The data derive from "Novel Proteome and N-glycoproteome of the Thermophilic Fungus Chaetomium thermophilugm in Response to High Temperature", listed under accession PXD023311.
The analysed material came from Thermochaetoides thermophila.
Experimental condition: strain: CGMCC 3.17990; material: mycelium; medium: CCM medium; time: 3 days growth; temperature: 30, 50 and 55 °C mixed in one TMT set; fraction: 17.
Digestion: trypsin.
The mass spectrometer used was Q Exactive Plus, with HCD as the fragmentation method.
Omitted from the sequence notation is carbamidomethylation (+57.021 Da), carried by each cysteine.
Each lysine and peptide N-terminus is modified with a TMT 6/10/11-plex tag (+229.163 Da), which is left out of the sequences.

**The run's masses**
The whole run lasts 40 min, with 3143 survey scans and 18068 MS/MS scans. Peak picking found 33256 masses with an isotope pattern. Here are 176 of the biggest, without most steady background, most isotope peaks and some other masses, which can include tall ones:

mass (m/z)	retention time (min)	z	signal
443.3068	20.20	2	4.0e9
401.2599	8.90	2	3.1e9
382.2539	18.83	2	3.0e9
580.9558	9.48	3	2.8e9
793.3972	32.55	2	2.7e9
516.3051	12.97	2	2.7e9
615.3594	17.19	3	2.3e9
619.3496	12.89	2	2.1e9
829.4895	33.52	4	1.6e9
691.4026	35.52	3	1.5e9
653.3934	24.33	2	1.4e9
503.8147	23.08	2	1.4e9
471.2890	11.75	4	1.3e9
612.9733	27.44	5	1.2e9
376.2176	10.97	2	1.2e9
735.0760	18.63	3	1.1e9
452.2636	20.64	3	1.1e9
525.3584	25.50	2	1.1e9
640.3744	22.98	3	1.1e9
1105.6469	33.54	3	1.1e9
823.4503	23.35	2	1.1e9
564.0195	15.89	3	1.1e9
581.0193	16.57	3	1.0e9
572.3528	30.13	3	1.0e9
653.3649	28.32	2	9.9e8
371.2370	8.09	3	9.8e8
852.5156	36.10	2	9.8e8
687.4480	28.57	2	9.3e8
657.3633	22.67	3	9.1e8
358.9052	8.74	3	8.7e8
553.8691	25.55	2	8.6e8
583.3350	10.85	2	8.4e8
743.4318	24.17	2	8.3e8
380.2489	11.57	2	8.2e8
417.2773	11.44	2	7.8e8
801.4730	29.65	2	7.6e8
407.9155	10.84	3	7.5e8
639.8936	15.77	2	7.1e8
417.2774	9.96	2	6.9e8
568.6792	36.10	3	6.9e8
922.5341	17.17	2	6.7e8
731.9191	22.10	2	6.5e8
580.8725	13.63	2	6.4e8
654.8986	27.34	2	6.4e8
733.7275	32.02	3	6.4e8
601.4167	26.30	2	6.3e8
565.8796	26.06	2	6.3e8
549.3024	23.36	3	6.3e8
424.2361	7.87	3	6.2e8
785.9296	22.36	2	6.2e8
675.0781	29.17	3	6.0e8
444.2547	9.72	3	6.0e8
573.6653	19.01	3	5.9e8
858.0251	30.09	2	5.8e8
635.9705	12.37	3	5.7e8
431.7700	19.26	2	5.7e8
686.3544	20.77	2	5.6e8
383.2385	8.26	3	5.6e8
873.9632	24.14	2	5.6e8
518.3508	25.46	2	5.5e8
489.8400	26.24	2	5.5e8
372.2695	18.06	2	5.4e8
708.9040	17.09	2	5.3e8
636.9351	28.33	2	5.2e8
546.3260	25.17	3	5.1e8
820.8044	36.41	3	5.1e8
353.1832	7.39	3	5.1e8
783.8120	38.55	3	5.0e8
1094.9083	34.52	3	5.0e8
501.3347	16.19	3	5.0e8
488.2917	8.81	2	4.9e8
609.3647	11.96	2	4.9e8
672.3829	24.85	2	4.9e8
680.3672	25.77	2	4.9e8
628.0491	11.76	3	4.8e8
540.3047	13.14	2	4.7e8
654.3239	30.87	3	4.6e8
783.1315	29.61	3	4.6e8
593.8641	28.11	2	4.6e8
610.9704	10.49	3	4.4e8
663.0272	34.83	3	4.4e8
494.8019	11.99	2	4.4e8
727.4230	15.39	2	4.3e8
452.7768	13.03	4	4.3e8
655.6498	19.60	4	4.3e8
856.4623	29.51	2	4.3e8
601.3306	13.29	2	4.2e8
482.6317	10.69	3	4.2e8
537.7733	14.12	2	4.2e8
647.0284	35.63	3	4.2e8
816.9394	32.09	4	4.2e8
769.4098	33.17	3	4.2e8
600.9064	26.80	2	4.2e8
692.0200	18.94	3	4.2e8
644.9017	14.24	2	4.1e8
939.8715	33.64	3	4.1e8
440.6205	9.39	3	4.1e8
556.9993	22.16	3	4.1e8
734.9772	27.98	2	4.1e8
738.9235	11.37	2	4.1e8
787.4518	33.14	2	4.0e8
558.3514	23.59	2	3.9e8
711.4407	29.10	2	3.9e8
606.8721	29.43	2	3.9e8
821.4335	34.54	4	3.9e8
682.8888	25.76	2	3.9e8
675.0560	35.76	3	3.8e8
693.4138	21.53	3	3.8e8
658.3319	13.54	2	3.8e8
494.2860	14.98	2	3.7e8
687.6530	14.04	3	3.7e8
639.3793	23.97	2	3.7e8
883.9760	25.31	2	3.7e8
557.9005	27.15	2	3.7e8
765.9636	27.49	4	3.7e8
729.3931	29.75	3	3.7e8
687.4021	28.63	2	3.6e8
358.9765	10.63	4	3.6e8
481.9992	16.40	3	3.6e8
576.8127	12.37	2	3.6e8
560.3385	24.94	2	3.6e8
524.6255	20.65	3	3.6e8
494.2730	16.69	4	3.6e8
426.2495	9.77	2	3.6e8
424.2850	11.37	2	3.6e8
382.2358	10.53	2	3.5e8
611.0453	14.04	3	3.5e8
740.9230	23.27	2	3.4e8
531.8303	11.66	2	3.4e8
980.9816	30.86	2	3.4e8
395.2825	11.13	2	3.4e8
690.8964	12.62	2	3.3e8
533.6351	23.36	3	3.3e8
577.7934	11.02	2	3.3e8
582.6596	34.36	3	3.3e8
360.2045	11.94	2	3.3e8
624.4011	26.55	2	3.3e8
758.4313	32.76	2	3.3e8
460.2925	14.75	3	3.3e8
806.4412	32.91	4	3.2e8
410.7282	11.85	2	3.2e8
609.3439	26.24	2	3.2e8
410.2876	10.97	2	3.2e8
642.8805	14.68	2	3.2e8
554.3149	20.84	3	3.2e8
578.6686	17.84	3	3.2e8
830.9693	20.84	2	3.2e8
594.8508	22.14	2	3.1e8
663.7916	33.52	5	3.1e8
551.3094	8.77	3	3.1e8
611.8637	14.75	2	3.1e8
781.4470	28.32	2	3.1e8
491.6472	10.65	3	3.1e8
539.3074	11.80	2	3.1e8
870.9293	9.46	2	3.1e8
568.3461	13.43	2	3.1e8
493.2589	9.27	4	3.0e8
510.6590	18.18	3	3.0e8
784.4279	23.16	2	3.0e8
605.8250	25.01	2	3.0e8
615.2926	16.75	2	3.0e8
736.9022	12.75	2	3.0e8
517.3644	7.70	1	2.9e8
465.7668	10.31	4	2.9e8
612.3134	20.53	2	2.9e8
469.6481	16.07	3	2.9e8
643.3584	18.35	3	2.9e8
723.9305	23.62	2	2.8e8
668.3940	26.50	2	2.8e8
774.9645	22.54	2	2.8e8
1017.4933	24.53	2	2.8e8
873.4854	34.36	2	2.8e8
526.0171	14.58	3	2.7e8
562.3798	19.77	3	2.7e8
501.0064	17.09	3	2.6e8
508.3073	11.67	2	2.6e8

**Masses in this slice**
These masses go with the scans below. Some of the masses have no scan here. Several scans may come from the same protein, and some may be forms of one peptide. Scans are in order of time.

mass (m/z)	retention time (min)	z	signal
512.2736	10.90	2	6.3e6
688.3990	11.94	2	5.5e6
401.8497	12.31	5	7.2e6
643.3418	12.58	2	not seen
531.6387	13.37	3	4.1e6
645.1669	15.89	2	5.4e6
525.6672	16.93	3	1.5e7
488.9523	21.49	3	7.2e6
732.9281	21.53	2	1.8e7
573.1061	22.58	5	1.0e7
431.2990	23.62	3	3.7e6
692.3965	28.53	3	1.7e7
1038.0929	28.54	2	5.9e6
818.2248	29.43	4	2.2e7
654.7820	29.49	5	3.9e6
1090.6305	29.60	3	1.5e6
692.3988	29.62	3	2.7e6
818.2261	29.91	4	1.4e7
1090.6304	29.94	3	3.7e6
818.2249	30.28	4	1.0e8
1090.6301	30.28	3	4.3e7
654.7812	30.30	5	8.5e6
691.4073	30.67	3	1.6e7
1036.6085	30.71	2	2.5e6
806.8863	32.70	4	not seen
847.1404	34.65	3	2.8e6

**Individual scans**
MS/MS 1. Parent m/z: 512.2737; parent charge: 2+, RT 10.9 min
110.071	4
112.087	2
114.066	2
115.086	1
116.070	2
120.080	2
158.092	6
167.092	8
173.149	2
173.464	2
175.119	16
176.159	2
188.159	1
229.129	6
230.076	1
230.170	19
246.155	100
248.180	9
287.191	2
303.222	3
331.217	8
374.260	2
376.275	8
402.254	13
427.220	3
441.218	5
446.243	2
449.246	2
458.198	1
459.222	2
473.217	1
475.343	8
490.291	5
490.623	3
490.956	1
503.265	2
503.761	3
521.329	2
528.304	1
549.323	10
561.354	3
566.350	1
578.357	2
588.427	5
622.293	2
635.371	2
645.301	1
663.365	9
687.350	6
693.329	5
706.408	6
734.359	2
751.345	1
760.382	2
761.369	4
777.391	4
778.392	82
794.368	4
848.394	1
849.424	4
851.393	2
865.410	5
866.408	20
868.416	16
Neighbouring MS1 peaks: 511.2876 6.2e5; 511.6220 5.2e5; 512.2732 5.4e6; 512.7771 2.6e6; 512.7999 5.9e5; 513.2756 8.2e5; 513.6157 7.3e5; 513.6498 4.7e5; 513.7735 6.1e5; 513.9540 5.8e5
Sequence: TAFNDAR
Probability: 0.99
Runners-up: n/a
Source protein: Importin N-terminal domain-containing protein (CTHT_0022490, G0S4E1, Chaetomium thermophilum)
Annotated peaks: {"112.09": "imm. R-NH3", "120.08": "imm. F", "158.09": "y1-NH3", "175.12": "y1", "229.13": "y2-NH3", "230.08": "internal ND", "230.17": "tag ion", "246.16": "y2", "303.22": "a1", "331.22": "b1", "374.26": "a2", "402.25": "b2", "458.20": "y4-NH3", "503.27": "parent-H2O++", "503.76": "parent-NH3++", "521.33": "a3", "549.32": "b3", "622.29": "y5", "635.37": "a4", "663.37": "b4", "693.33": "y6", "760.38": "b5-H2O", "761.37": "b5-NH3", "778.39": "b5", "849.42": "b6"}

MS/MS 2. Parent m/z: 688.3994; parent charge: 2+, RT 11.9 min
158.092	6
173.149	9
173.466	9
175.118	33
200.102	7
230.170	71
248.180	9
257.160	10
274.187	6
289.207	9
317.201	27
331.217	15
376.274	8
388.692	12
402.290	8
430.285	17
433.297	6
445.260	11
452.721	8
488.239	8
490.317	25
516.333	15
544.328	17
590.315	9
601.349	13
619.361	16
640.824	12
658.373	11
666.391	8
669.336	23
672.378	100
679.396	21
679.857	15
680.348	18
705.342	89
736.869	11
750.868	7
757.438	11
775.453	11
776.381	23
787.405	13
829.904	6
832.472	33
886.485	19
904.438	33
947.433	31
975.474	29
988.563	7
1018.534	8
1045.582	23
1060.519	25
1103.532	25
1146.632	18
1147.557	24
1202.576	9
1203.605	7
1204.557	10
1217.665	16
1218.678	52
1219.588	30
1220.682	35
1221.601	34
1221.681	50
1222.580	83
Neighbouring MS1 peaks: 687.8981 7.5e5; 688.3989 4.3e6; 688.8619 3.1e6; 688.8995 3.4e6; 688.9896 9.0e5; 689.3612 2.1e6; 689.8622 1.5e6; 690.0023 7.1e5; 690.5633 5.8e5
Sequence: TGGVGGVEGGK
Probability: 0.99
Runners-up: n/a
Source protein: Plasma membrane channel protein (CTHT_0032840, G0S5G1, Chaetomium thermophilum)
Annotated peaks: {"230.17": "tag ion", "331.22": "b1", "376.27": "y1", "433.30": "y2", "445.26": "b3", "490.32": "y3", "516.33": "a4", "544.33": "b4", "601.35": "b5", "619.36": "y4", "658.37": "b6", "679.40": "parent-H2O++", "757.44": "b7", "775.45": "y6", "832.47": "y7", "886.49": "b8", "988.56": "y9", "1045.58": "y10"}

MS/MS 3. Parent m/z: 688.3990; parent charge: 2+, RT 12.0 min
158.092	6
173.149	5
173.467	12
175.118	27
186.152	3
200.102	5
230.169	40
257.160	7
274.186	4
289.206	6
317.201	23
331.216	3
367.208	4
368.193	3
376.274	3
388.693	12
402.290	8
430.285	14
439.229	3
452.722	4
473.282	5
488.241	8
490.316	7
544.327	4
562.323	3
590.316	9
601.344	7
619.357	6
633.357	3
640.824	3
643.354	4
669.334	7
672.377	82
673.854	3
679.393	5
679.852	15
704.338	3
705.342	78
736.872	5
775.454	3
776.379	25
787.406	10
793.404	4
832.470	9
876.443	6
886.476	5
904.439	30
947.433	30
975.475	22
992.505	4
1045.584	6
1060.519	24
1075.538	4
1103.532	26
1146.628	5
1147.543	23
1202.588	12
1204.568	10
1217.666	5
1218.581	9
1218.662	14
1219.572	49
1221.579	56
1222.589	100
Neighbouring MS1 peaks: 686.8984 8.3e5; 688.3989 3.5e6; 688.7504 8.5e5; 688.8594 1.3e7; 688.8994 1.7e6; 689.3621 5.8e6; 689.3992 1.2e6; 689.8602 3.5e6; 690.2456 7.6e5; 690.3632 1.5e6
Same precursor as scan 2 and at about the same time. Recurring here: that scan's b5, b8, y1, y3, y4, y6, y7 and y10.
Sequence: TGGVGGVEGGK
Probability: 0.90
Runners-up: n/a
Source protein: Plasma membrane channel protein (CTHT_0032840, G0S5G1, Chaetomium thermophilum)
Annotated peaks: {"230.17": "tag ion", "331.22": "b1", "376.27": "y1", "490.32": "y3", "544.33": "b4", "601.34": "b5", "619.36": "y4", "679.39": "parent-H2O++", "775.45": "y6", "832.47": "y7", "886.48": "b8", "1045.58": "y10"}

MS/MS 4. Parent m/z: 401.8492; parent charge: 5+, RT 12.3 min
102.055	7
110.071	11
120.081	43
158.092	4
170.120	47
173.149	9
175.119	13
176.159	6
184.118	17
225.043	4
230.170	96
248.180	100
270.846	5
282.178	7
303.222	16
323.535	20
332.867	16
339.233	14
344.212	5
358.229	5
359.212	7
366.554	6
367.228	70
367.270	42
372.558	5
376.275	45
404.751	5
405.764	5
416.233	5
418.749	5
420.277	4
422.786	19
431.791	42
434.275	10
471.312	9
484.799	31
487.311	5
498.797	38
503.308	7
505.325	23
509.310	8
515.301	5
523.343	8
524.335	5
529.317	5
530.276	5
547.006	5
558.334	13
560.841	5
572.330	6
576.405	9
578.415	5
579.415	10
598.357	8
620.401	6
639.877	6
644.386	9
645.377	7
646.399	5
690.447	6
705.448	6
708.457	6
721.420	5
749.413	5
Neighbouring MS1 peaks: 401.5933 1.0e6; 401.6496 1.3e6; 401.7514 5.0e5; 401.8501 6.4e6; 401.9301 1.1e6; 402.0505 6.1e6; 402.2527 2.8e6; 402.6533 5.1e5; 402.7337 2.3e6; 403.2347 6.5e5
Sequence: no confident match

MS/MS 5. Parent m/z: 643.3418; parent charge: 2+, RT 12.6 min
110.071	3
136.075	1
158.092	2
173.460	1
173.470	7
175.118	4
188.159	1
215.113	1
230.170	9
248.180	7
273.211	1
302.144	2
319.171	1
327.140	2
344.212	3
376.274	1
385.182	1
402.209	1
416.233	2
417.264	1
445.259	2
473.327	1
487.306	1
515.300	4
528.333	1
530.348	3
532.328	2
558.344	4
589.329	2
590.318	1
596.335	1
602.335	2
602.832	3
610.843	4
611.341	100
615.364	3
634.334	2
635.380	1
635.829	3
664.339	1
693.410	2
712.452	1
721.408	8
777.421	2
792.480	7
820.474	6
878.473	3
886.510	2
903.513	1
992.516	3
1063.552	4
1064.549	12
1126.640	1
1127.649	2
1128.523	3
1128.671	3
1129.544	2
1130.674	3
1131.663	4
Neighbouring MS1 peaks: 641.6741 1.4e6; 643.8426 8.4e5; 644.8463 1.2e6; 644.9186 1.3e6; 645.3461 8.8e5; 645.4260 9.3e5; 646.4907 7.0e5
Sequence: NTIYVM(+15.99)SGR
Probability: 0.99
Runners-up: n/a
Source protein: Alpha,alpha-trehalose phosphate synthase subunit-like protein (CTHT_0055710, G0SC30, Chaetomium thermophilum)
Annotated peaks: {"136.08": "imm. Y", "158.09": "y1-NH3", "175.12": "y1", "215.11": "y2-NH3", "230.17": "tag ion", "302.14": "y3-NH3", "319.17": "y3", "344.21": "b1", "402.21": "y4-CH4SO", "417.26": "a2", "445.26": "b2", "530.35": "a3", "558.34": "b3", "611.34": "parent-CH4SO++", "634.33": "parent-H2O++", "664.34": "y6-CH4SO", "693.41": "a4", "721.41": "b4", "777.42": "y7-CH4SO", "792.48": "a5", "820.47": "b5", "878.47": "y8-CH4SO", "903.51": "b6-CH4SO"}

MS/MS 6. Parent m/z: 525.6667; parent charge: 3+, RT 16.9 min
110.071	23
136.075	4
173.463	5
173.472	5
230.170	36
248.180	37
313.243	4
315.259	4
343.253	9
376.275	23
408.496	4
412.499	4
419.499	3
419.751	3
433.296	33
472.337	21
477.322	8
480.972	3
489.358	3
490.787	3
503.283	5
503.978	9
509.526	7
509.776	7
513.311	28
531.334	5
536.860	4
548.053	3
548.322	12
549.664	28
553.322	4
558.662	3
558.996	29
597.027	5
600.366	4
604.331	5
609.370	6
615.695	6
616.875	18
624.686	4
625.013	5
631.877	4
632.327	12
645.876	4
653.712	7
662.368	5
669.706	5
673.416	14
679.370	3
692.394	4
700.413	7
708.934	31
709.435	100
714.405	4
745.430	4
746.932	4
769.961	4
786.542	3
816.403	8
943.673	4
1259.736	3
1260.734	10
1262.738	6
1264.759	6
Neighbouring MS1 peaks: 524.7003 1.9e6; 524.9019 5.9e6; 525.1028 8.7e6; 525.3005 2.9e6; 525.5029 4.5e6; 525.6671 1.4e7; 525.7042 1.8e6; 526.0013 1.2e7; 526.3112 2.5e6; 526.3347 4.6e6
Sequence: LCEPLKK
Probability: 0.90
Runners-up: n/a
Source protein: Importin N-terminal domain-containing protein (CTHT_0022490, G0S4E1, Chaetomium thermophilum)
Annotated peaks: {"230.17": "tag ion", "315.26": "a1", "343.25": "b1", "376.28": "y1", "472.34": "y4++", "503.28": "b2", "536.86": "y5++", "600.37": "b6++", "604.33": "a3", "616.88": "y6++", "632.33": "b3", "943.67": "y4"}

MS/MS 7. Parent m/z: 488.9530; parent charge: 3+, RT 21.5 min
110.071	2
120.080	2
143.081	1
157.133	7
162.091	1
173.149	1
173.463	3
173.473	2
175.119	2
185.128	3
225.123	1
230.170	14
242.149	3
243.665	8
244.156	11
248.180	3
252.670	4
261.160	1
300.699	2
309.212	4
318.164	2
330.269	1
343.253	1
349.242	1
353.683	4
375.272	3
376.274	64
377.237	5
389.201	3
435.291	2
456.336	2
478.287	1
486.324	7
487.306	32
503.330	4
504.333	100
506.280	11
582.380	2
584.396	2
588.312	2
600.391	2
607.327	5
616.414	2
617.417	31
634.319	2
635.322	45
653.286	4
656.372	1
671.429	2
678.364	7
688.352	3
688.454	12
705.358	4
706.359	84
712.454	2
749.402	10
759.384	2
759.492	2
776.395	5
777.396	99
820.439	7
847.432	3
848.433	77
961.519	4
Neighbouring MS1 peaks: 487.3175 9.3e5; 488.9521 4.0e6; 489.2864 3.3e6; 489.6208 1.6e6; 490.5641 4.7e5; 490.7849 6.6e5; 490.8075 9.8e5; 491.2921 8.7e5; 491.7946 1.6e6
Sequence: FEEAAALQK
Probability: 0.99
Runners-up: n/a
Source protein: Signal recognition particle subunit SRP72 (CTHT_0028810, G0S7U1, Chaetomium thermophilum)
Annotated peaks: {"120.08": "imm. F", "143.08": "internal AA", "157.13": "internal AL-CO", "185.13": "internal AL", "230.17": "tag ion", "242.15": "internal LQ", "244.16": "y2-NH3++", "252.67": "y2++", "300.70": "y3-NH3++", "309.21": "y3++", "349.24": "a1", "376.27": "y1", "377.24": "b1", "478.29": "a2", "486.32": "y2-H2O", "487.31": "y2-NH3", "504.33": "y2", "506.28": "b2", "600.39": "y3-NH3", "607.33": "a3", "617.42": "y3", "635.32": "b3", "671.43": "y4-NH3", "678.36": "a4", "688.35": "b4-H2O", "688.45": "y4", "706.36": "b4", "749.40": "a5", "759.38": "b5-H2O", "759.49": "y5", "777.40": "b5", "820.44": "a6", "848.43": "b6", "961.52": "b7"}

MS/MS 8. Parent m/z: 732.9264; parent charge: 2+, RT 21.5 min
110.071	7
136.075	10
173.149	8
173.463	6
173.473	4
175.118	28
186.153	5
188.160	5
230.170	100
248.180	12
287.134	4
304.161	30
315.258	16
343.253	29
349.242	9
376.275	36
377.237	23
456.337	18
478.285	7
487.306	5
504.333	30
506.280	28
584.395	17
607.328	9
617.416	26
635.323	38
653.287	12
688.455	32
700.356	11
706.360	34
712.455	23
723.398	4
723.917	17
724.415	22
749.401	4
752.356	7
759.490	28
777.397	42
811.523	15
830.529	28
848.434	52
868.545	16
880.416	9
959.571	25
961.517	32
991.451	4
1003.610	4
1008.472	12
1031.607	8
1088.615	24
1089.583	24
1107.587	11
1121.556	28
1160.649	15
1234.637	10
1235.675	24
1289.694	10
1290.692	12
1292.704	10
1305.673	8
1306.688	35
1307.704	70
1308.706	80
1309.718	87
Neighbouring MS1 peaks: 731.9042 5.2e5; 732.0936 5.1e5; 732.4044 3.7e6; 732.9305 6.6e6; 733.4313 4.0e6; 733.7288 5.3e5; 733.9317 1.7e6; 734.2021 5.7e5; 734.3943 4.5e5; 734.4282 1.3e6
Same neutral mass as scan 7, in a different charge state and at about the same time. The peaks in common include scan 7's b5, b6, b7, y1, y2, y3, y4 and y5.
Sequence: FEEAAALQK
Probability: 0.99
Runners-up: n/a
Source protein: Signal recognition particle subunit SRP72 (CTHT_0028810, G0S7U1, Chaetomium thermophilum)
Annotated peaks: {"230.17": "tag ion", "349.24": "a1", "376.28": "y1", "377.24": "b1", "478.29": "a2", "487.31": "y2-NH3", "504.33": "y2", "506.28": "b2", "607.33": "a3", "617.42": "y3", "635.32": "b3", "688.46": "y4", "706.36": "b4", "723.92": "parent-H2O++", "724.42": "parent-NH3++", "749.40": "a5", "759.49": "y5", "777.40": "b5", "830.53": "y6", "848.43": "b6", "959.57": "y7", "961.52": "b7", "1088.62": "y8", "1089.58": "b8"}

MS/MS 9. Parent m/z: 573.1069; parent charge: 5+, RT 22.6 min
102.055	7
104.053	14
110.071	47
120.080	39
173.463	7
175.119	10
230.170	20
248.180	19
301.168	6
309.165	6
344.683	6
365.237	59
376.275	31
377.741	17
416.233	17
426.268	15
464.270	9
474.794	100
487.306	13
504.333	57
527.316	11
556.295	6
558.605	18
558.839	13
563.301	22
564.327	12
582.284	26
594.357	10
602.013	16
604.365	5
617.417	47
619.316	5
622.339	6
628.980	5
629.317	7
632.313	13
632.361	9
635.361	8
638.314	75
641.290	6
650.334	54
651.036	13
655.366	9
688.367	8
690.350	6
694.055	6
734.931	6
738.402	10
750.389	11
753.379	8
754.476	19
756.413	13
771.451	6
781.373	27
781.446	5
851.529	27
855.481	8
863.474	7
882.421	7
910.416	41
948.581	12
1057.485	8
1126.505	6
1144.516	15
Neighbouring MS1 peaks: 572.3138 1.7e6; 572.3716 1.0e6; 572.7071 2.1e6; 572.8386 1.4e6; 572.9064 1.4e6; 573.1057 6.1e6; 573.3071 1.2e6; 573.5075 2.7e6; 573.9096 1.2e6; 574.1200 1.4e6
Sequence: unassigned

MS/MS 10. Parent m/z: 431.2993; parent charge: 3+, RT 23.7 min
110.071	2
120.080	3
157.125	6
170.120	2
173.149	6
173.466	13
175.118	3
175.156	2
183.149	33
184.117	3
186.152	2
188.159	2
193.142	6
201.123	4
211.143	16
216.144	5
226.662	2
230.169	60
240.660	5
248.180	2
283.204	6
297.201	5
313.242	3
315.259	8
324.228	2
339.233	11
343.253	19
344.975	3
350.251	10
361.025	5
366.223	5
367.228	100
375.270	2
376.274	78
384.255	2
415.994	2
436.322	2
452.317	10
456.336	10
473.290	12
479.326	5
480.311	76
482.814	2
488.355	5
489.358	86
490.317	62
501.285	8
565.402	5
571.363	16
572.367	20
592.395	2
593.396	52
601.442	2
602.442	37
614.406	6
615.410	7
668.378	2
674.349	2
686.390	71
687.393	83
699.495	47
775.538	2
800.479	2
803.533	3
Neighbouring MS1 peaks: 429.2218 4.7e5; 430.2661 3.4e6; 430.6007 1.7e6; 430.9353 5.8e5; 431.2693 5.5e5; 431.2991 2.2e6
Sequence: HILPLLK
Probability: 0.99
Runners-up: n/a
Source protein: Signal recognition particle subunit SRP72 (CTHT_0028810, G0S7U1, Chaetomium thermophilum)
Annotated peaks: {"110.07": "imm. H", "183.15": "internal LP-CO", "184.12": "b1++", "211.14": "internal LP", "230.17": "tag ion", "240.66": "b2++", "297.20": "b3++", "324.23": "internal ILP", "339.23": "a1", "350.25": "y4++", "367.23": "b1", "376.27": "y1", "452.32": "a2", "480.31": "b2", "489.36": "y2", "565.40": "a3", "593.40": "b3", "602.44": "y3", "699.50": "y4", "775.54": "a5", "803.53": "b5"}

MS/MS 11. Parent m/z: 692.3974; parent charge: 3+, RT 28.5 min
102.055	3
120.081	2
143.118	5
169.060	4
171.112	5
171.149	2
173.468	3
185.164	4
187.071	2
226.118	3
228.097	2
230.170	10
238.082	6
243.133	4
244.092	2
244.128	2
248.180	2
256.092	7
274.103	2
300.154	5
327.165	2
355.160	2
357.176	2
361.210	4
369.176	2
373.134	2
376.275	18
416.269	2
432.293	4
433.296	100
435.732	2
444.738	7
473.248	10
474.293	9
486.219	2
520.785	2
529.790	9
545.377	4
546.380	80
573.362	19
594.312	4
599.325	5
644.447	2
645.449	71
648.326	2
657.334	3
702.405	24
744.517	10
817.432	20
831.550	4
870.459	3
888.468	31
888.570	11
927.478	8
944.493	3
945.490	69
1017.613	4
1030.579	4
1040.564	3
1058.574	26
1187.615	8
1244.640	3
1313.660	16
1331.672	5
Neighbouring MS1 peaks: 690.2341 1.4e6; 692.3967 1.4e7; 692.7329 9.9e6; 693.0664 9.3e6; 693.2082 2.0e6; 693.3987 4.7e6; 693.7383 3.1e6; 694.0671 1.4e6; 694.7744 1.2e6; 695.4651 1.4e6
Sequence: MIVEN(+0.98)AGLEGSVVIGK
Probability: 0.99
Runners-up: n/a
Source protein: Mitochondrial heat shock protein 60-like protein (CTHT_0006080, G0RYB3, Chaetomium thermophilum)
Annotated peaks: {"102.06": "imm. E", "143.12": "internal GL-CO", "171.11": "internal GL", "187.07": "internal N(+0.98)A", "226.12": "internal GSV-H2O", "230.17": "tag ion", "243.13": "internal LE", "244.09": "internal N(+0.98)AG", "244.13": "internal GSV", "256.09": "internal EGS-H2O", "274.10": "internal EGS", "300.15": "internal GLE", "357.18": "internal N(+0.98)AGL", "361.21": "b1", "373.13": "internal EN(+0.98)AG", "376.28": "y1", "416.27": "y2-NH3", "433.30": "y2", "474.29": "b2", "546.38": "y3", "573.36": "b3", "645.45": "y4", "702.41": "b4", "744.52": "y5", "817.43": "b5", "831.55": "y6", "870.46": "b6-H2O", "888.47": "b6", "888.57": "y7", "927.48": "b7-H2O", "945.49": "b7", "1017.61": "y8", "1030.58": "a8", "1040.56": "b8-H2O", "1058.57": "b8", "1187.62": "b9", "1244.64": "b10", "1313.66": "b11-H2O", "1331.67": "b11"}

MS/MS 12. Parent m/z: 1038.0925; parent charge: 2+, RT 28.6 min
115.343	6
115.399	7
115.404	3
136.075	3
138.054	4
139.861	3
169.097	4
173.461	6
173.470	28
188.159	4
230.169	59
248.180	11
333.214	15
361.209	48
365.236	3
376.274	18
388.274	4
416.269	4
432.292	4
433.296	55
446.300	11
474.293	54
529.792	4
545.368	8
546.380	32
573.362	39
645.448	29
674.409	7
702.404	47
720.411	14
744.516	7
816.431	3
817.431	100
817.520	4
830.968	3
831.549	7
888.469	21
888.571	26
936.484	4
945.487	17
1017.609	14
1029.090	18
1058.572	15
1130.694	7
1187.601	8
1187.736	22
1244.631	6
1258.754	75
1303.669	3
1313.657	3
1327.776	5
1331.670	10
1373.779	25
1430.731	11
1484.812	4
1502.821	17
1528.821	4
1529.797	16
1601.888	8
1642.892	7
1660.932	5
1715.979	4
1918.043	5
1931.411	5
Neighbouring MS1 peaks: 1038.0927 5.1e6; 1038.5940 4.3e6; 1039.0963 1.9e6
Same neutral mass as scan 11, in a different charge state and at about the same time. Recurring here: scan 11's y1, y2, y3, y4, y5, y6, y7 and y8.
Sequence: MIVEN(+0.98)AGLEGSVVIGK
Probability: 0.99
Runners-up: n/a
Source protein: Mitochondrial heat shock protein 60-like protein (CTHT_0006080, G0RYB3, Chaetomium thermophilum)
Annotated peaks: {"230.17": "tag ion", "333.21": "a1", "361.21": "b1", "376.27": "y1", "416.27": "y2-NH3", "433.30": "y2", "446.30": "a2", "474.29": "b2", "545.37": "a3", "546.38": "y3", "573.36": "b3", "645.45": "y4", "674.41": "a4", "702.40": "b4", "744.52": "y5", "817.43": "b5", "831.55": "y6", "888.47": "b6", "888.57": "y7", "945.49": "b7", "1017.61": "y8", "1029.09": "parent-H2O++", "1058.57": "b8", "1130.69": "y9", "1244.63": "b10", "1258.75": "y11", "1303.67": "a11", "1313.66": "b11-H2O", "1331.67": "b11", "1373.78": "y12", "1430.73": "b12", "1484.81": "y13-H2O", "1502.82": "y13", "1529.80": "b13", "1601.89": "y14", "1642.89": "b14"}

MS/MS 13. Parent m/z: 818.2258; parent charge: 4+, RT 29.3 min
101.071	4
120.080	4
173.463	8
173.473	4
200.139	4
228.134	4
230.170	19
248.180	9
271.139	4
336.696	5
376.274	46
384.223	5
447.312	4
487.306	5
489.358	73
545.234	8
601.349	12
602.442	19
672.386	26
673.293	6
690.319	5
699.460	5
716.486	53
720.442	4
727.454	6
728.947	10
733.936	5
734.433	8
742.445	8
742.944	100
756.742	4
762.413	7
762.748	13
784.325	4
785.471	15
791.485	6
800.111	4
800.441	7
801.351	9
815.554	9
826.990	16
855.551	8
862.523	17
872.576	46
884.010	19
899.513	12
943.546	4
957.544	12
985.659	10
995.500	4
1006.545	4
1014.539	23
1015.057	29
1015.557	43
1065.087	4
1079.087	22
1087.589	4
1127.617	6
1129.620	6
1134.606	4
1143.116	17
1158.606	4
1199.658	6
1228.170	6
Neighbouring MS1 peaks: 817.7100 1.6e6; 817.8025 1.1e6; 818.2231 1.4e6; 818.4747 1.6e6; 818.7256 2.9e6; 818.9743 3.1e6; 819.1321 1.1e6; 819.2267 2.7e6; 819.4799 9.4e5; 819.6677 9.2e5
Sequence: ASVNALNN(+0.98)LKPANFDQQLGVNIIK
Probability: 0.95
Runners-up: n/a
Source protein: Mitochondrial heat shock protein 60-like protein (CTHT_0006080, G0RYB3, Chaetomium thermophilum)
Annotated peaks: {"101.07": "imm. Q", "120.08": "imm. F", "200.14": "internal LN-CO", "228.13": "internal LN", "230.17": "tag ion", "271.14": "internal GVN", "376.27": "y1", "384.22": "internal LGVN", "487.31": "b3", "489.36": "y2", "545.23": "internal PANFD", "601.35": "b4", "602.44": "y3", "672.39": "b5", "673.29": "internal PANFDQ", "699.46": "y4-NH3", "716.49": "y4", "733.94": "b10-H2O++", "734.43": "b10-NH3++", "742.94": "b10++", "785.47": "b6", "815.55": "y5", "826.99": "b12++", "855.55": "y6-NH3", "872.58": "y6", "884.01": "b13++", "899.51": "b7", "957.54": "b14++", "985.66": "y7", "1006.55": "b15-NH3++", "1014.54": "b8", "1015.06": "b15++", "1015.56": "b15++ isotope", "1079.09": "b16++", "1127.62": "b9", "1134.61": "b17-NH3++", "1143.12": "b17++", "1199.66": "b18++", "1228.17": "b19++"}

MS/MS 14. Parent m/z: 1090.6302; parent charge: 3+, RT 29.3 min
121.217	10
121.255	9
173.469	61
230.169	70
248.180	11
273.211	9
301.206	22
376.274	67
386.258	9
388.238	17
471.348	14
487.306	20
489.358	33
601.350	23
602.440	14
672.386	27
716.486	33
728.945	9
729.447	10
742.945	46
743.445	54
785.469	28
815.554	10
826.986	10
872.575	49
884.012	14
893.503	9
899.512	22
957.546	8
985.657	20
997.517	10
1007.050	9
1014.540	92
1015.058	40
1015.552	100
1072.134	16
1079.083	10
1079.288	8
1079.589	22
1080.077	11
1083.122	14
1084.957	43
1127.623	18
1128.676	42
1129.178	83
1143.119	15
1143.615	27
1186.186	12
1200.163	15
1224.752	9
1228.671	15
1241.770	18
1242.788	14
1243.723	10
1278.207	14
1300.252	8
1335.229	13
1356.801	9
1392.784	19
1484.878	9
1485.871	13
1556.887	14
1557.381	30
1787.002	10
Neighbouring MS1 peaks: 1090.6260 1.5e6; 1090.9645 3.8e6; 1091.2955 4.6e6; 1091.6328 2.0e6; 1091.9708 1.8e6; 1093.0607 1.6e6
Same neutral mass as scan 13, in a different charge state and at about the same time. The peaks in common include that scan's b17++, y1, y2, y3, y4, y5, y6 and y7.
Sequence: ASVNALNN(+0.98)LKPANFDQQLGVNIIK
Probability: 0.99
Runners-up: n/a
Source protein: Mitochondrial heat shock protein 60-like protein (CTHT_0006080, G0RYB3, Chaetomium thermophilum)
Annotated peaks: {"230.17": "tag ion", "273.21": "a1", "301.21": "b1", "376.27": "y1", "388.24": "b2", "471.35": "y2-H2O", "487.31": "b3", "489.36": "y2", "601.35": "b4", "602.44": "y3", "672.39": "b5", "716.49": "y4", "742.95": "b10++", "743.45": "b10++ isotope", "785.47": "b6", "815.55": "y5", "826.99": "b12++", "872.58": "y6", "884.01": "b13++", "893.50": "y14++", "899.51": "b7", "957.55": "b14++", "985.66": "y7", "997.52": "b8-NH3", "1014.54": "b8", "1015.06": "b15++", "1015.55": "b8 isotope", "1072.13": "y15++", "1079.08": "b16++", "1079.59": "b16++ isotope", "1084.96": "parent-NH3+++", "1127.62": "b9", "1128.68": "y16++", "1129.18": "y16++ isotope", "1143.12": "b17++", "1143.62": "b17++ isotope", "1186.19": "y17++", "1224.75": "y9-NH3", "1241.77": "y9", "1356.80": "y10", "1484.88": "b10", "1485.87": "y11-H2O"}

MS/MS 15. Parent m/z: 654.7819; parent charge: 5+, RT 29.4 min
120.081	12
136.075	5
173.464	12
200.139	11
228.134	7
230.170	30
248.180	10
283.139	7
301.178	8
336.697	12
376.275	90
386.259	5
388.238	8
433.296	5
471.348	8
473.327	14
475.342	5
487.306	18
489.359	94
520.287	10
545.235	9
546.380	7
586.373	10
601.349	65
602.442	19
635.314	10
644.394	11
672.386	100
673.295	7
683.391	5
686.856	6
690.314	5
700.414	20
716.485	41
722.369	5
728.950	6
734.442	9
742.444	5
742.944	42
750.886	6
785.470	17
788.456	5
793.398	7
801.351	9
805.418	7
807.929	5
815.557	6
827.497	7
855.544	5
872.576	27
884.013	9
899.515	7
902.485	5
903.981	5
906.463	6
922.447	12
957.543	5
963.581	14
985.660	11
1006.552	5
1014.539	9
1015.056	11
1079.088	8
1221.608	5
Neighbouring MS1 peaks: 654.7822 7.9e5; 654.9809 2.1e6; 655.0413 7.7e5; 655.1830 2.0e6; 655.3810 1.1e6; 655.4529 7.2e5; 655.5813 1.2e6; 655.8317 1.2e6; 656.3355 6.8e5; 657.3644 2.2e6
The same neutral mass as scan 13, in a different charge state and at about the same time. Shared peaks include that scan's b16++, y1, y2, y3, y4, y5, y6 and y7.
Sequence: ASVNALNN(+0.98)LKPANFDQQLGVNIIK
Probability: 0.95
Runners-up: n/a
Source protein: Mitochondrial heat shock protein 60-like protein (CTHT_0006080, G0RYB3, Chaetomium thermophilum)
Annotated peaks: {"120.08": "imm. F", "200.14": "internal LN-CO", "228.13": "internal LN", "230.17": "tag ion", "283.14": "internal PAN", "376.28": "y1", "388.24": "b2", "471.35": "y2-H2O", "487.31": "b3", "489.36": "y2", "545.24": "internal PANFD", "586.37": "internal N(+0.98)LK", "601.35": "b4", "602.44": "y3", "644.39": "a5", "672.39": "b5", "673.30": "internal PANFDQ", "700.41": "internal NN(+0.98)LK", "716.49": "y4", "742.94": "b10++", "785.47": "b6", "815.56": "y5", "855.54": "y6-NH3", "872.58": "y6", "884.01": "b13++", "899.52": "b7", "957.54": "b14++", "985.66": "y7", "1006.55": "b15-NH3++", "1014.54": "b8", "1015.06": "b15++", "1079.09": "b16++"}

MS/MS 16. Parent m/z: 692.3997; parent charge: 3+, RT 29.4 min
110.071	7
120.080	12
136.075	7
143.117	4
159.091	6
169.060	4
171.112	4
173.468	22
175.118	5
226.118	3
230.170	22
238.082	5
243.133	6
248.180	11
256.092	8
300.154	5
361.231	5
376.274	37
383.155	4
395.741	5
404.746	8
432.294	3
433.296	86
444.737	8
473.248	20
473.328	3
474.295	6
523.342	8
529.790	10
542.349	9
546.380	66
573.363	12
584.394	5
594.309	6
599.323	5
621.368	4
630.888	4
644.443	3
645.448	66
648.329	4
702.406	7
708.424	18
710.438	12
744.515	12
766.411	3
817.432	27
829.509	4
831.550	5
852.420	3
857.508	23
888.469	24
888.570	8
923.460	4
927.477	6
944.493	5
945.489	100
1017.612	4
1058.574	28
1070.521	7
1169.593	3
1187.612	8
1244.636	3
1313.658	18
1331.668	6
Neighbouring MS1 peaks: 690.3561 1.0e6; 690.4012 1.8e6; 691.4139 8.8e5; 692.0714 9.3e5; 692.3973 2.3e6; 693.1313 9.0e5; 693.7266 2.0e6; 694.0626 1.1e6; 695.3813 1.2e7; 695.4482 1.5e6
Same neutral mass as scan 12, in a different charge state. Recurring here: scan 12's y1, y2, y3, y4, y5, y6, y7 and y8.
Sequence: MIVEN(+0.98)AGLEGSVVIGK
Probability: 0.99
Runners-up: n/a
Source protein: Mitochondrial heat shock protein 60-like protein (CTHT_0006080, G0RYB3, Chaetomium thermophilum)
Annotated peaks: {"143.12": "internal GL-CO", "171.11": "internal GL", "230.17": "tag ion", "243.13": "internal LE", "300.15": "internal GLE", "376.27": "y1", "433.30": "y2", "474.30": "b2", "546.38": "y3", "573.36": "b3", "621.37": "y11-NH3++", "645.45": "y4", "702.41": "b4", "744.52": "y5", "817.43": "b5", "831.55": "y6", "888.47": "b6", "888.57": "y7", "927.48": "b7-H2O", "945.49": "b7", "1017.61": "y8", "1058.57": "b8", "1187.61": "b9", "1244.64": "b10", "1313.66": "b11-H2O", "1331.67": "b11"}

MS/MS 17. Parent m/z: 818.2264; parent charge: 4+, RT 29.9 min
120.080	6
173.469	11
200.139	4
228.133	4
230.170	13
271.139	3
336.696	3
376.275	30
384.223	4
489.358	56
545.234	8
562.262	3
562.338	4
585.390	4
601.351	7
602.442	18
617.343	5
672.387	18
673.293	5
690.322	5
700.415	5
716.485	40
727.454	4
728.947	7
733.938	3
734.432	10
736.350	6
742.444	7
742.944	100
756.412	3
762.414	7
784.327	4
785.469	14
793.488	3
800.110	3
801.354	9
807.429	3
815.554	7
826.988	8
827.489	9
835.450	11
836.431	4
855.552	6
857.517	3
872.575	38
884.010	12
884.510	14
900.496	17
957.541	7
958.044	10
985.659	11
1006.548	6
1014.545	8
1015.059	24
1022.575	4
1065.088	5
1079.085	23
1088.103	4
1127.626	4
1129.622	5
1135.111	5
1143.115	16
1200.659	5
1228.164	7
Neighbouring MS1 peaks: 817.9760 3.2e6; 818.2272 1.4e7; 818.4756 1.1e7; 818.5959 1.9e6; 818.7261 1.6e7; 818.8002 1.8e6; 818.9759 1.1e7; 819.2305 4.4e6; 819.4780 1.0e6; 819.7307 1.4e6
Same precursor as scan 13. A modification may sit on another residue here, which would move the fragments between the two sites. Recurring here: that scan's b19++, y1, y2, y3, y4, y5, y6 and y7.
Sequence: ASVNALN(+0.98)NLKPANFDQQLGVNIIK
Probability: 0.95
Runners-up: n/a
Source protein: Mitochondrial heat shock protein 60-like protein (CTHT_0006080, G0RYB3, Chaetomium thermophilum)
Annotated peaks: {"120.08": "imm. F", "200.14": "internal NL-CO", "228.13": "internal NL", "230.17": "tag ion", "271.14": "internal GVN", "376.28": "y1", "384.22": "internal LGVN", "489.36": "y2", "545.23": "internal PANFD", "585.39": "internal NLK", "601.35": "b4", "602.44": "y3", "672.39": "b5", "673.29": "internal PANFDQ", "700.42": "internal N(+0.98)NLK", "716.49": "y4", "733.94": "b10-H2O++", "734.43": "b10-NH3++", "742.94": "b10++", "785.47": "b6", "815.55": "y5", "826.99": "b12++", "827.49": "b12++ isotope", "855.55": "y6-NH3", "872.58": "y6", "884.01": "b13++", "884.51": "b13++ isotope", "900.50": "b7", "957.54": "b14++", "958.04": "b14++ isotope", "985.66": "y7", "1006.55": "b15-NH3++", "1014.55": "b8", "1015.06": "b15++", "1079.09": "b16++", "1127.63": "b9", "1143.12": "b17++", "1228.16": "b19++"}

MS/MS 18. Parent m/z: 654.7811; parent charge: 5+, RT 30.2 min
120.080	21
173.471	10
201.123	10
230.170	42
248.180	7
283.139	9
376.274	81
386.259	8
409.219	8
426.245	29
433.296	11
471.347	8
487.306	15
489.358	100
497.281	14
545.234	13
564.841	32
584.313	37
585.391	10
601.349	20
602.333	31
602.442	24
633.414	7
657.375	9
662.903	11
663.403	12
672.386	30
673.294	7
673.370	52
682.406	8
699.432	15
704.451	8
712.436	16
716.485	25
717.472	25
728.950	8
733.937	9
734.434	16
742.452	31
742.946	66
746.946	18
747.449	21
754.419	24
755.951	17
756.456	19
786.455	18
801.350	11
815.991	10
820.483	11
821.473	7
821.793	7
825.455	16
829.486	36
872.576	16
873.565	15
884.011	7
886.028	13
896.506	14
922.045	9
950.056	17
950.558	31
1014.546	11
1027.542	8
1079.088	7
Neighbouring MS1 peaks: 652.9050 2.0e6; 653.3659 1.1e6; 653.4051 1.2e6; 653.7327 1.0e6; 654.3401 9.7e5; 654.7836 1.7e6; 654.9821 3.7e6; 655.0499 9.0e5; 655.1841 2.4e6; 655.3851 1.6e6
The same neutral mass as scan 14, at another charge. A modification may sit on another residue here, which would move the fragments between the two sites. Shared peaks include scan 14's b10++, b13++, b16++, y1, y2, y3, y4 and y6.
Sequence: ASVN(+0.98)ALNNLKPANFDQQLGVNIIK
Probability: 0.95
Runners-up: n/a
Source protein: Mitochondrial heat shock protein 60-like protein (CTHT_0006080, G0RYB3, Chaetomium thermophilum)
Annotated peaks: {"120.08": "imm. F", "230.17": "tag ion", "283.14": "internal PAN", "376.27": "y1", "471.35": "y2-H2O", "487.31": "b3", "489.36": "y2", "545.23": "internal PANFD", "585.39": "internal NLK", "602.33": "b4", "602.44": "y3", "673.29": "internal PANFDQ", "673.37": "b5", "699.43": "internal NNLK", "716.49": "y4", "733.94": "b10-H2O++", "734.43": "b10-NH3++", "742.95": "b10++", "786.46": "b6", "872.58": "y6", "884.01": "b13++", "1014.55": "b8", "1079.09": "b16++"}

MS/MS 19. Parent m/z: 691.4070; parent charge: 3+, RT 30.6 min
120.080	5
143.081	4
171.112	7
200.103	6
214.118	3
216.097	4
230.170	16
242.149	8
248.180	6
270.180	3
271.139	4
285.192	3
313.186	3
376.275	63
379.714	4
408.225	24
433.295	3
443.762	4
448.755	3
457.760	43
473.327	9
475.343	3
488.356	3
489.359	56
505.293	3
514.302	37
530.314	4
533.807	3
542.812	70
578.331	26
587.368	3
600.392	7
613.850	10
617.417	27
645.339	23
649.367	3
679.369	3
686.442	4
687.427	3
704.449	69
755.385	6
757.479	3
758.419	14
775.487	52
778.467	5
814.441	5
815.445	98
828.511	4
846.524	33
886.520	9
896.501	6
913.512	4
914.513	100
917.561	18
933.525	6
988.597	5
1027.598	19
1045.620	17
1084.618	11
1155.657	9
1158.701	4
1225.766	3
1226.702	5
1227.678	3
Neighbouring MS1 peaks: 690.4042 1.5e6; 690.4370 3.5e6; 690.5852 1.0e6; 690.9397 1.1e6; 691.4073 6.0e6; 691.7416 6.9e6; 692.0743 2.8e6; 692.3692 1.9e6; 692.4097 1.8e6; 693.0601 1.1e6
Sequence: SNVDLGVLGAAAASQLK
Probability: 0.99
Runners-up: n/a
Source protein: Signal recognition particle subunit SRP72 (CTHT_0028810, G0S7U1, Chaetomium thermophilum)
Annotated peaks: {"143.08": "internal AA", "171.11": "internal LG", "200.10": "internal GAA", "214.12": "internal NV", "216.10": "internal SQ", "230.17": "tag ion", "242.15": "internal QL", "270.18": "internal LGV", "271.14": "internal GAAA", "313.19": "internal LGAA", "376.28": "y1", "489.36": "y2", "530.31": "b3", "600.39": "y3-NH3", "617.42": "y3", "645.34": "b4", "686.44": "y4-H2O", "687.43": "y4-NH3", "704.45": "y4", "757.48": "y5-H2O", "758.42": "b5", "775.49": "y5", "815.45": "b6", "828.51": "y6-H2O", "846.52": "y6", "886.52": "a7", "896.50": "b7-H2O", "914.51": "b7", "917.56": "y7", "988.60": "y8", "1027.60": "b8", "1045.62": "y9", "1084.62": "b9", "1155.66": "b10", "1158.70": "y10", "1226.70": "b11"}

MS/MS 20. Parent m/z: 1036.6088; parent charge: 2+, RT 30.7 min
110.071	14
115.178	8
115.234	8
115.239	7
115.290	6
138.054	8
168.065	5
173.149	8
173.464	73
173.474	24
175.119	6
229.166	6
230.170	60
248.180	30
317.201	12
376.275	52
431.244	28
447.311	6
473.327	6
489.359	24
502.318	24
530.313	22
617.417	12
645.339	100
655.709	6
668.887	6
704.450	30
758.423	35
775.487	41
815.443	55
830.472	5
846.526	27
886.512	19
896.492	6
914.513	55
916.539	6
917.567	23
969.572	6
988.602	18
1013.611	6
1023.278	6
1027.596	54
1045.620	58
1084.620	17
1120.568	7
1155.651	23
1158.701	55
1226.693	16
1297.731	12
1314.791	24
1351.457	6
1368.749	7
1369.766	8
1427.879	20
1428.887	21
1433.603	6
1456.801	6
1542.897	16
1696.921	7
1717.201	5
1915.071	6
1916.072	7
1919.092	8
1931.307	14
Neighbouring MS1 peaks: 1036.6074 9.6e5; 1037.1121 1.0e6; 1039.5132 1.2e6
Same neutral mass as scan 19, at another charge and at about the same time. The peaks in common include scan 19's y3, y4, y5, y6, y7, y8, y9 and y10.
Sequence: SNVDLGVLGAAAASQLK
Probability: 0.99
Runners-up: n/a
Source protein: Signal recognition particle subunit SRP72 (CTHT_0028810, G0S7U1, Chaetomium thermophilum)
Annotated peaks: {"230.17": "tag ion", "317.20": "b1", "376.28": "y1", "431.24": "b2", "489.36": "y2", "502.32": "a3", "530.31": "b3", "617.42": "y3", "645.34": "b4", "704.45": "y4", "758.42": "b5", "775.49": "y5", "815.44": "b6", "846.53": "y6", "886.51": "a7", "896.49": "b7-H2O", "914.51": "b7", "917.57": "y7", "988.60": "y8", "1027.60": "b8", "1045.62": "y9", "1084.62": "b9", "1155.65": "b10", "1158.70": "y10", "1226.69": "b11", "1297.73": "b12", "1314.79": "y12", "1427.88": "y13", "1428.89": "y13 isotope", "1542.90": "y14"}

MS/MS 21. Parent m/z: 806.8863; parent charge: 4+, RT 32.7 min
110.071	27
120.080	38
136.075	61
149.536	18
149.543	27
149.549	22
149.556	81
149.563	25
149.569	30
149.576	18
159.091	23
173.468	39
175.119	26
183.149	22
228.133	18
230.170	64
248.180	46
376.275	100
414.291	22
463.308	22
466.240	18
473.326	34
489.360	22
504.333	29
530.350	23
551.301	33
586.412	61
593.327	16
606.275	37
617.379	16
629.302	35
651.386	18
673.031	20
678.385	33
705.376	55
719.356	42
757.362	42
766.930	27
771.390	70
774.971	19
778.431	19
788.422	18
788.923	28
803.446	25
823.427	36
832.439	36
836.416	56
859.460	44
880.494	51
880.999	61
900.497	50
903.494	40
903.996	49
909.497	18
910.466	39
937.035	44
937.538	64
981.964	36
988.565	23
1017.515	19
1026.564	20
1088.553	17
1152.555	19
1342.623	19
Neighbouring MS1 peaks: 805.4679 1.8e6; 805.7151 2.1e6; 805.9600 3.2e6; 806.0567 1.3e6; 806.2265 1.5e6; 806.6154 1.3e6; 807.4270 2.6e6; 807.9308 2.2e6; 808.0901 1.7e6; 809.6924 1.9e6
Sequence: TCDLLLDSIESHYADLNNYQYYQR at M+1
Probability: 0.90
Runners-up: n/a
Source protein: Eukaryotic translation initiation factor 3 subunit H (CTHT_0031570, G0S4M8, Chaetomium thermophilum)
Annotated peaks: {"110.07": "imm. H", "136.08": "imm. Y", "175.12": "y1", "230.17": "tag ion", "466.24": "y3", "606.28": "b3", "629.30": "y4", "719.36": "b4", "757.36": "y5", "832.44": "b5", "981.96": "b15++", "1152.56": "b18++"}

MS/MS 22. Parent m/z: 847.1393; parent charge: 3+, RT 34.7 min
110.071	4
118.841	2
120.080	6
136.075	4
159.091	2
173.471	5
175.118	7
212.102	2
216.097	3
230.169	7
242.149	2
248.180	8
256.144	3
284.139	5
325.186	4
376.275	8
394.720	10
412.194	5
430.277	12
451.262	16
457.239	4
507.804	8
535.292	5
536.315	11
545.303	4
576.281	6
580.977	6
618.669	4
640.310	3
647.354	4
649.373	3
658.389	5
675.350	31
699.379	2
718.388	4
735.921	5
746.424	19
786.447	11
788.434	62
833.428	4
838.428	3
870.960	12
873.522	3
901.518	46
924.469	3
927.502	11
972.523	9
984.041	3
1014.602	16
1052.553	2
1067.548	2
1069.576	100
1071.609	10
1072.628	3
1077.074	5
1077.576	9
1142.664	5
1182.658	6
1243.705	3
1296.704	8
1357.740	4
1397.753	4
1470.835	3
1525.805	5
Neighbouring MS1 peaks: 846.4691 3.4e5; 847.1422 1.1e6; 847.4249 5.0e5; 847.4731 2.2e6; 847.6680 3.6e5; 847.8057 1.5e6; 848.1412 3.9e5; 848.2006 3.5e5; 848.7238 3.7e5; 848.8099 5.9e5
Sequence: DSSGVLILGATNIPWQLDAAIR
Probability: 0.99
Runners-up: n/a
Source protein: vesicle-fusing ATPase (CTHT_0018520, G0S2U5, Chaetomium thermophilum)
Annotated peaks: {"159.09": "imm. W", "175.12": "y1", "216.10": "internal TN", "230.17": "tag ion", "242.15": "internal QL", "256.14": "internal PW-CO", "284.14": "internal PW", "325.19": "internal NIP", "412.19": "internal PWQ", "430.28": "y4", "535.29": "y9++", "545.30": "y5", "576.28": "b4", "640.31": "internal PWQLD", "647.35": "a5", "658.39": "y6", "675.35": "b5", "699.38": "y12++", "786.45": "y7", "788.43": "b6", "873.52": "a7", "901.52": "b7", "972.52": "y8", "1014.60": "b8", "1052.55": "y9-NH3", "1069.58": "y9", "1142.66": "b10", "1182.66": "y10", "1243.71": "b11", "1296.70": "y11", "1357.74": "b12", "1397.75": "y12", "1470.84": "b13", "1525.81": "y14"}

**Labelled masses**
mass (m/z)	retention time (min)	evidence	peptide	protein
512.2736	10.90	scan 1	TAFNDAR	Importin N-terminal domain-containing protein (G0S4E1)
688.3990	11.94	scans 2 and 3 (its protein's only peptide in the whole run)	TGGVGGVEGGK	Plasma membrane channel protein (G0S5G1) (rests on one peptide)
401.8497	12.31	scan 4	unknown	-
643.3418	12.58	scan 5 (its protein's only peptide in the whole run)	NTIYVM(+15.99)SGR	Alpha,alpha-trehalose phosphate synthase subunit-like protein (G0SC30) (rests on one peptide)
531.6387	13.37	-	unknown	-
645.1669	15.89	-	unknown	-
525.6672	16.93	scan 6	LCEPLKK	Importin N-terminal domain-containing protein (G0S4E1)
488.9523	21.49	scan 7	FEEAAALQK	Signal recognition particle subunit SRP72 (G0S7U1)
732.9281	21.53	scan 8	FEEAAALQK	Signal recognition particle subunit SRP72 (G0S7U1)
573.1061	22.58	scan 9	unknown	-
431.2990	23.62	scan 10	HILPLLK	Signal recognition particle subunit SRP72 (G0S7U1)
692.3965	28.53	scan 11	MIVEN(+0.98)AGLEGSVVIGK	Mitochondrial heat shock protein 60-like protein (G0RYB3)
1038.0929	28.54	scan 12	MIVEN(+0.98)AGLEGSVVIGK	Mitochondrial heat shock protein 60-like protein (G0RYB3)
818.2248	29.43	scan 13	ASVNALNN(+0.98)LKPANFDQQLGVNIIK	Mitochondrial heat shock protein 60-like protein (G0RYB3)
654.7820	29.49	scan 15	ASVNALNN(+0.98)LKPANFDQQLGVNIIK	Mitochondrial heat shock protein 60-like protein (G0RYB3)
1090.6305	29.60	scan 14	ASVNALNN(+0.98)LKPANFDQQLGVNIIK	Mitochondrial heat shock protein 60-like protein (G0RYB3)
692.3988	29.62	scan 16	MIVEN(+0.98)AGLEGSVVIGK	Mitochondrial heat shock protein 60-like protein (G0RYB3)
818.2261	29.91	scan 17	ASVNALN(+0.98)NLKPANFDQQLGVNIIK	Mitochondrial heat shock protein 60-like protein (G0RYB3)
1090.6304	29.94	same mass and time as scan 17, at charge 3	ASVNALN(+0.98)NLKPANFDQQLGVNIIK	Mitochondrial heat shock protein 60-like protein (G0RYB3)
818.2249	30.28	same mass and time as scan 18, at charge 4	ASVN(+0.98)ALNNLKPANFDQQLGVNIIK	Mitochondrial heat shock protein 60-like protein (G0RYB3)
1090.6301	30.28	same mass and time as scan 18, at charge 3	ASVN(+0.98)ALNNLKPANFDQQLGVNIIK	Mitochondrial heat shock protein 60-like protein (G0RYB3)
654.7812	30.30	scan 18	ASVN(+0.98)ALNNLKPANFDQQLGVNIIK	Mitochondrial heat shock protein 60-like protein (G0RYB3)
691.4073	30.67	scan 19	SNVDLGVLGAAAASQLK	Signal recognition particle subunit SRP72 (G0S7U1)
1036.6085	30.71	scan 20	SNVDLGVLGAAAASQLK	Signal recognition particle subunit SRP72 (G0S7U1)
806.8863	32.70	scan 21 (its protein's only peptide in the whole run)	TCDLLLDSIESHYADLNNYQYYQR at M+1	Eukaryotic translation initiation factor 3 subunit H (G0S4M8) (rests on one peptide)
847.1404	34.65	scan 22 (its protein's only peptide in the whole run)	DSSGVLILGATNIPWQLDAAIR	vesicle-fusing ATPase (G0S2U5) (rests on one peptide)

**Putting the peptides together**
- Scans 1 and 6: 2 peptides of Importin N-terminal domain-containing protein (CTHT_0022490, G0S4E1, Chaetomium thermophilum). These scans cover residues 438-444 and 942-948 of its 1018 residues.
- Scans 7, 8, 10, 19 and 20: 3 peptides of Signal recognition particle subunit SRP72 (CTHT_0028810, G0S7U1, Chaetomium thermophilum). These scans cover residues 248-256, 348-364 and 372-378 of its 682 residues.
- Scans 11, 12, 13, 14, 15, 16, 17 and 18: 2 peptides of Mitochondrial heat shock protein 60-like protein (CTHT_0006080, G0RYB3, Chaetomium thermophilum). These scans cover residues 449-472 and 481-496 of its 575 residues.